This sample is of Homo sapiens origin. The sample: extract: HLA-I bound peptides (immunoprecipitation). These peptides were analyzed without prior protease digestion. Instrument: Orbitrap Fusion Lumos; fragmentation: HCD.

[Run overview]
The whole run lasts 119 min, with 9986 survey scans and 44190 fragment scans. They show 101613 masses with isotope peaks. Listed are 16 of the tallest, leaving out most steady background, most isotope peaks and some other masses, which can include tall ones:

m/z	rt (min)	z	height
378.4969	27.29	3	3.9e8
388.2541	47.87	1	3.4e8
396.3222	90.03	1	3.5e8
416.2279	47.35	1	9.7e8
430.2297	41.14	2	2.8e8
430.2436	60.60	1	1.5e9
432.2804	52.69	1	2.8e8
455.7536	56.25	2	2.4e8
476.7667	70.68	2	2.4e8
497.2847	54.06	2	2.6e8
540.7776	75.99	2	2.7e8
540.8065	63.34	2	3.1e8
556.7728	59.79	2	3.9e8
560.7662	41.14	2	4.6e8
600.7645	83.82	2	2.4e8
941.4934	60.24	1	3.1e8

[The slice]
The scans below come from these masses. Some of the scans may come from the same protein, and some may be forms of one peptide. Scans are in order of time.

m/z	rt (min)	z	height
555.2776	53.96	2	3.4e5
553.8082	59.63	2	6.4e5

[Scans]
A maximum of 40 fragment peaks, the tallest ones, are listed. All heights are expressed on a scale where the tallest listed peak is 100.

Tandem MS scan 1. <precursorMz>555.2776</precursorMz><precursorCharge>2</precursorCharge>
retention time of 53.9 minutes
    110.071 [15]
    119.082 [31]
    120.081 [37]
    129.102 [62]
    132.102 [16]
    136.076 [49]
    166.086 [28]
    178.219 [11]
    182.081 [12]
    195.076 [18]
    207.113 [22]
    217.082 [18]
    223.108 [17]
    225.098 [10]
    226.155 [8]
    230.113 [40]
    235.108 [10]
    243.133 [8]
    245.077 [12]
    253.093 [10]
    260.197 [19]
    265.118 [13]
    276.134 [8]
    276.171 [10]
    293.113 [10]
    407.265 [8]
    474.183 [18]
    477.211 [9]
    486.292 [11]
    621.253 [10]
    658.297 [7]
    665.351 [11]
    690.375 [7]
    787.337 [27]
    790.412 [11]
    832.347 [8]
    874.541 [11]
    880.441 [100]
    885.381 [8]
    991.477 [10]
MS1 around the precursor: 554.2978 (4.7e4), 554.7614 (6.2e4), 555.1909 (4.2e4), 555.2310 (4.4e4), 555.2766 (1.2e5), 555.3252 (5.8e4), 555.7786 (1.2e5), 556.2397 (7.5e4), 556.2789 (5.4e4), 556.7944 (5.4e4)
Suggested sequence: TQSQEEFKL, 99%
Source protein: Axin interactor, dorsalization-associated protein (AIDA, Q96BJ3)
Peak annotations:
  132.102 y1
  260.197 y2
  407.265 y3
  665.351 y5
  880.441 y7
  230.113 b2
  991.477 y8-17
  832.347 b7-18
  474.183 int(SQEE)
  120.081 imm. F

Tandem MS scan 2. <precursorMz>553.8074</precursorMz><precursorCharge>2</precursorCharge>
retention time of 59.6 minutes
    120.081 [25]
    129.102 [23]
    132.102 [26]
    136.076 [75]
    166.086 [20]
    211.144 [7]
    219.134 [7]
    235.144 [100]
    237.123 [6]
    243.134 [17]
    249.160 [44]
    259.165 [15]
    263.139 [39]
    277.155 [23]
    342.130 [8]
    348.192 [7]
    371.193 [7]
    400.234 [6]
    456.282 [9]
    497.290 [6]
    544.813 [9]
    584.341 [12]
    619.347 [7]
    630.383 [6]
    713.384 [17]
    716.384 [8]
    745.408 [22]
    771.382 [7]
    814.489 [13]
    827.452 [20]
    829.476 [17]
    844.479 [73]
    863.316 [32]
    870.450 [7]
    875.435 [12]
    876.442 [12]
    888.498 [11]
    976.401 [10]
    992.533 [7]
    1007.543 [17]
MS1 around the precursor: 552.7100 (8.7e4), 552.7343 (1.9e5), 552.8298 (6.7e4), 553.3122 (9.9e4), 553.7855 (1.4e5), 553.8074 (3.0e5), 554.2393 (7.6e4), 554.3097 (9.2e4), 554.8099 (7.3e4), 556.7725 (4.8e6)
Suggested sequence: VYVDKLQEL, 99%
Source protein: Heat shock 70 kDa protein 4L (HSPA4L, O95757)
Peak annotations:
  132.102 y1
  630.383 y5
  745.408 y6
  844.479 y7
  1007.543 y8
  263.139 b2
  243.134 y2-18
  371.193 y3-18
  827.452 y7-17
  235.144 a2
  456.282 int(VDKL)
  136.076 imm. Y

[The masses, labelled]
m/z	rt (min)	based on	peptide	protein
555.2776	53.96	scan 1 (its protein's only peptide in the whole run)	TQSQEEFKL	AIDA (rests on one peptide)
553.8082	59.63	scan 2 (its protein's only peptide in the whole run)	VYVDKLQEL	HSPA4L (rests on one peptide)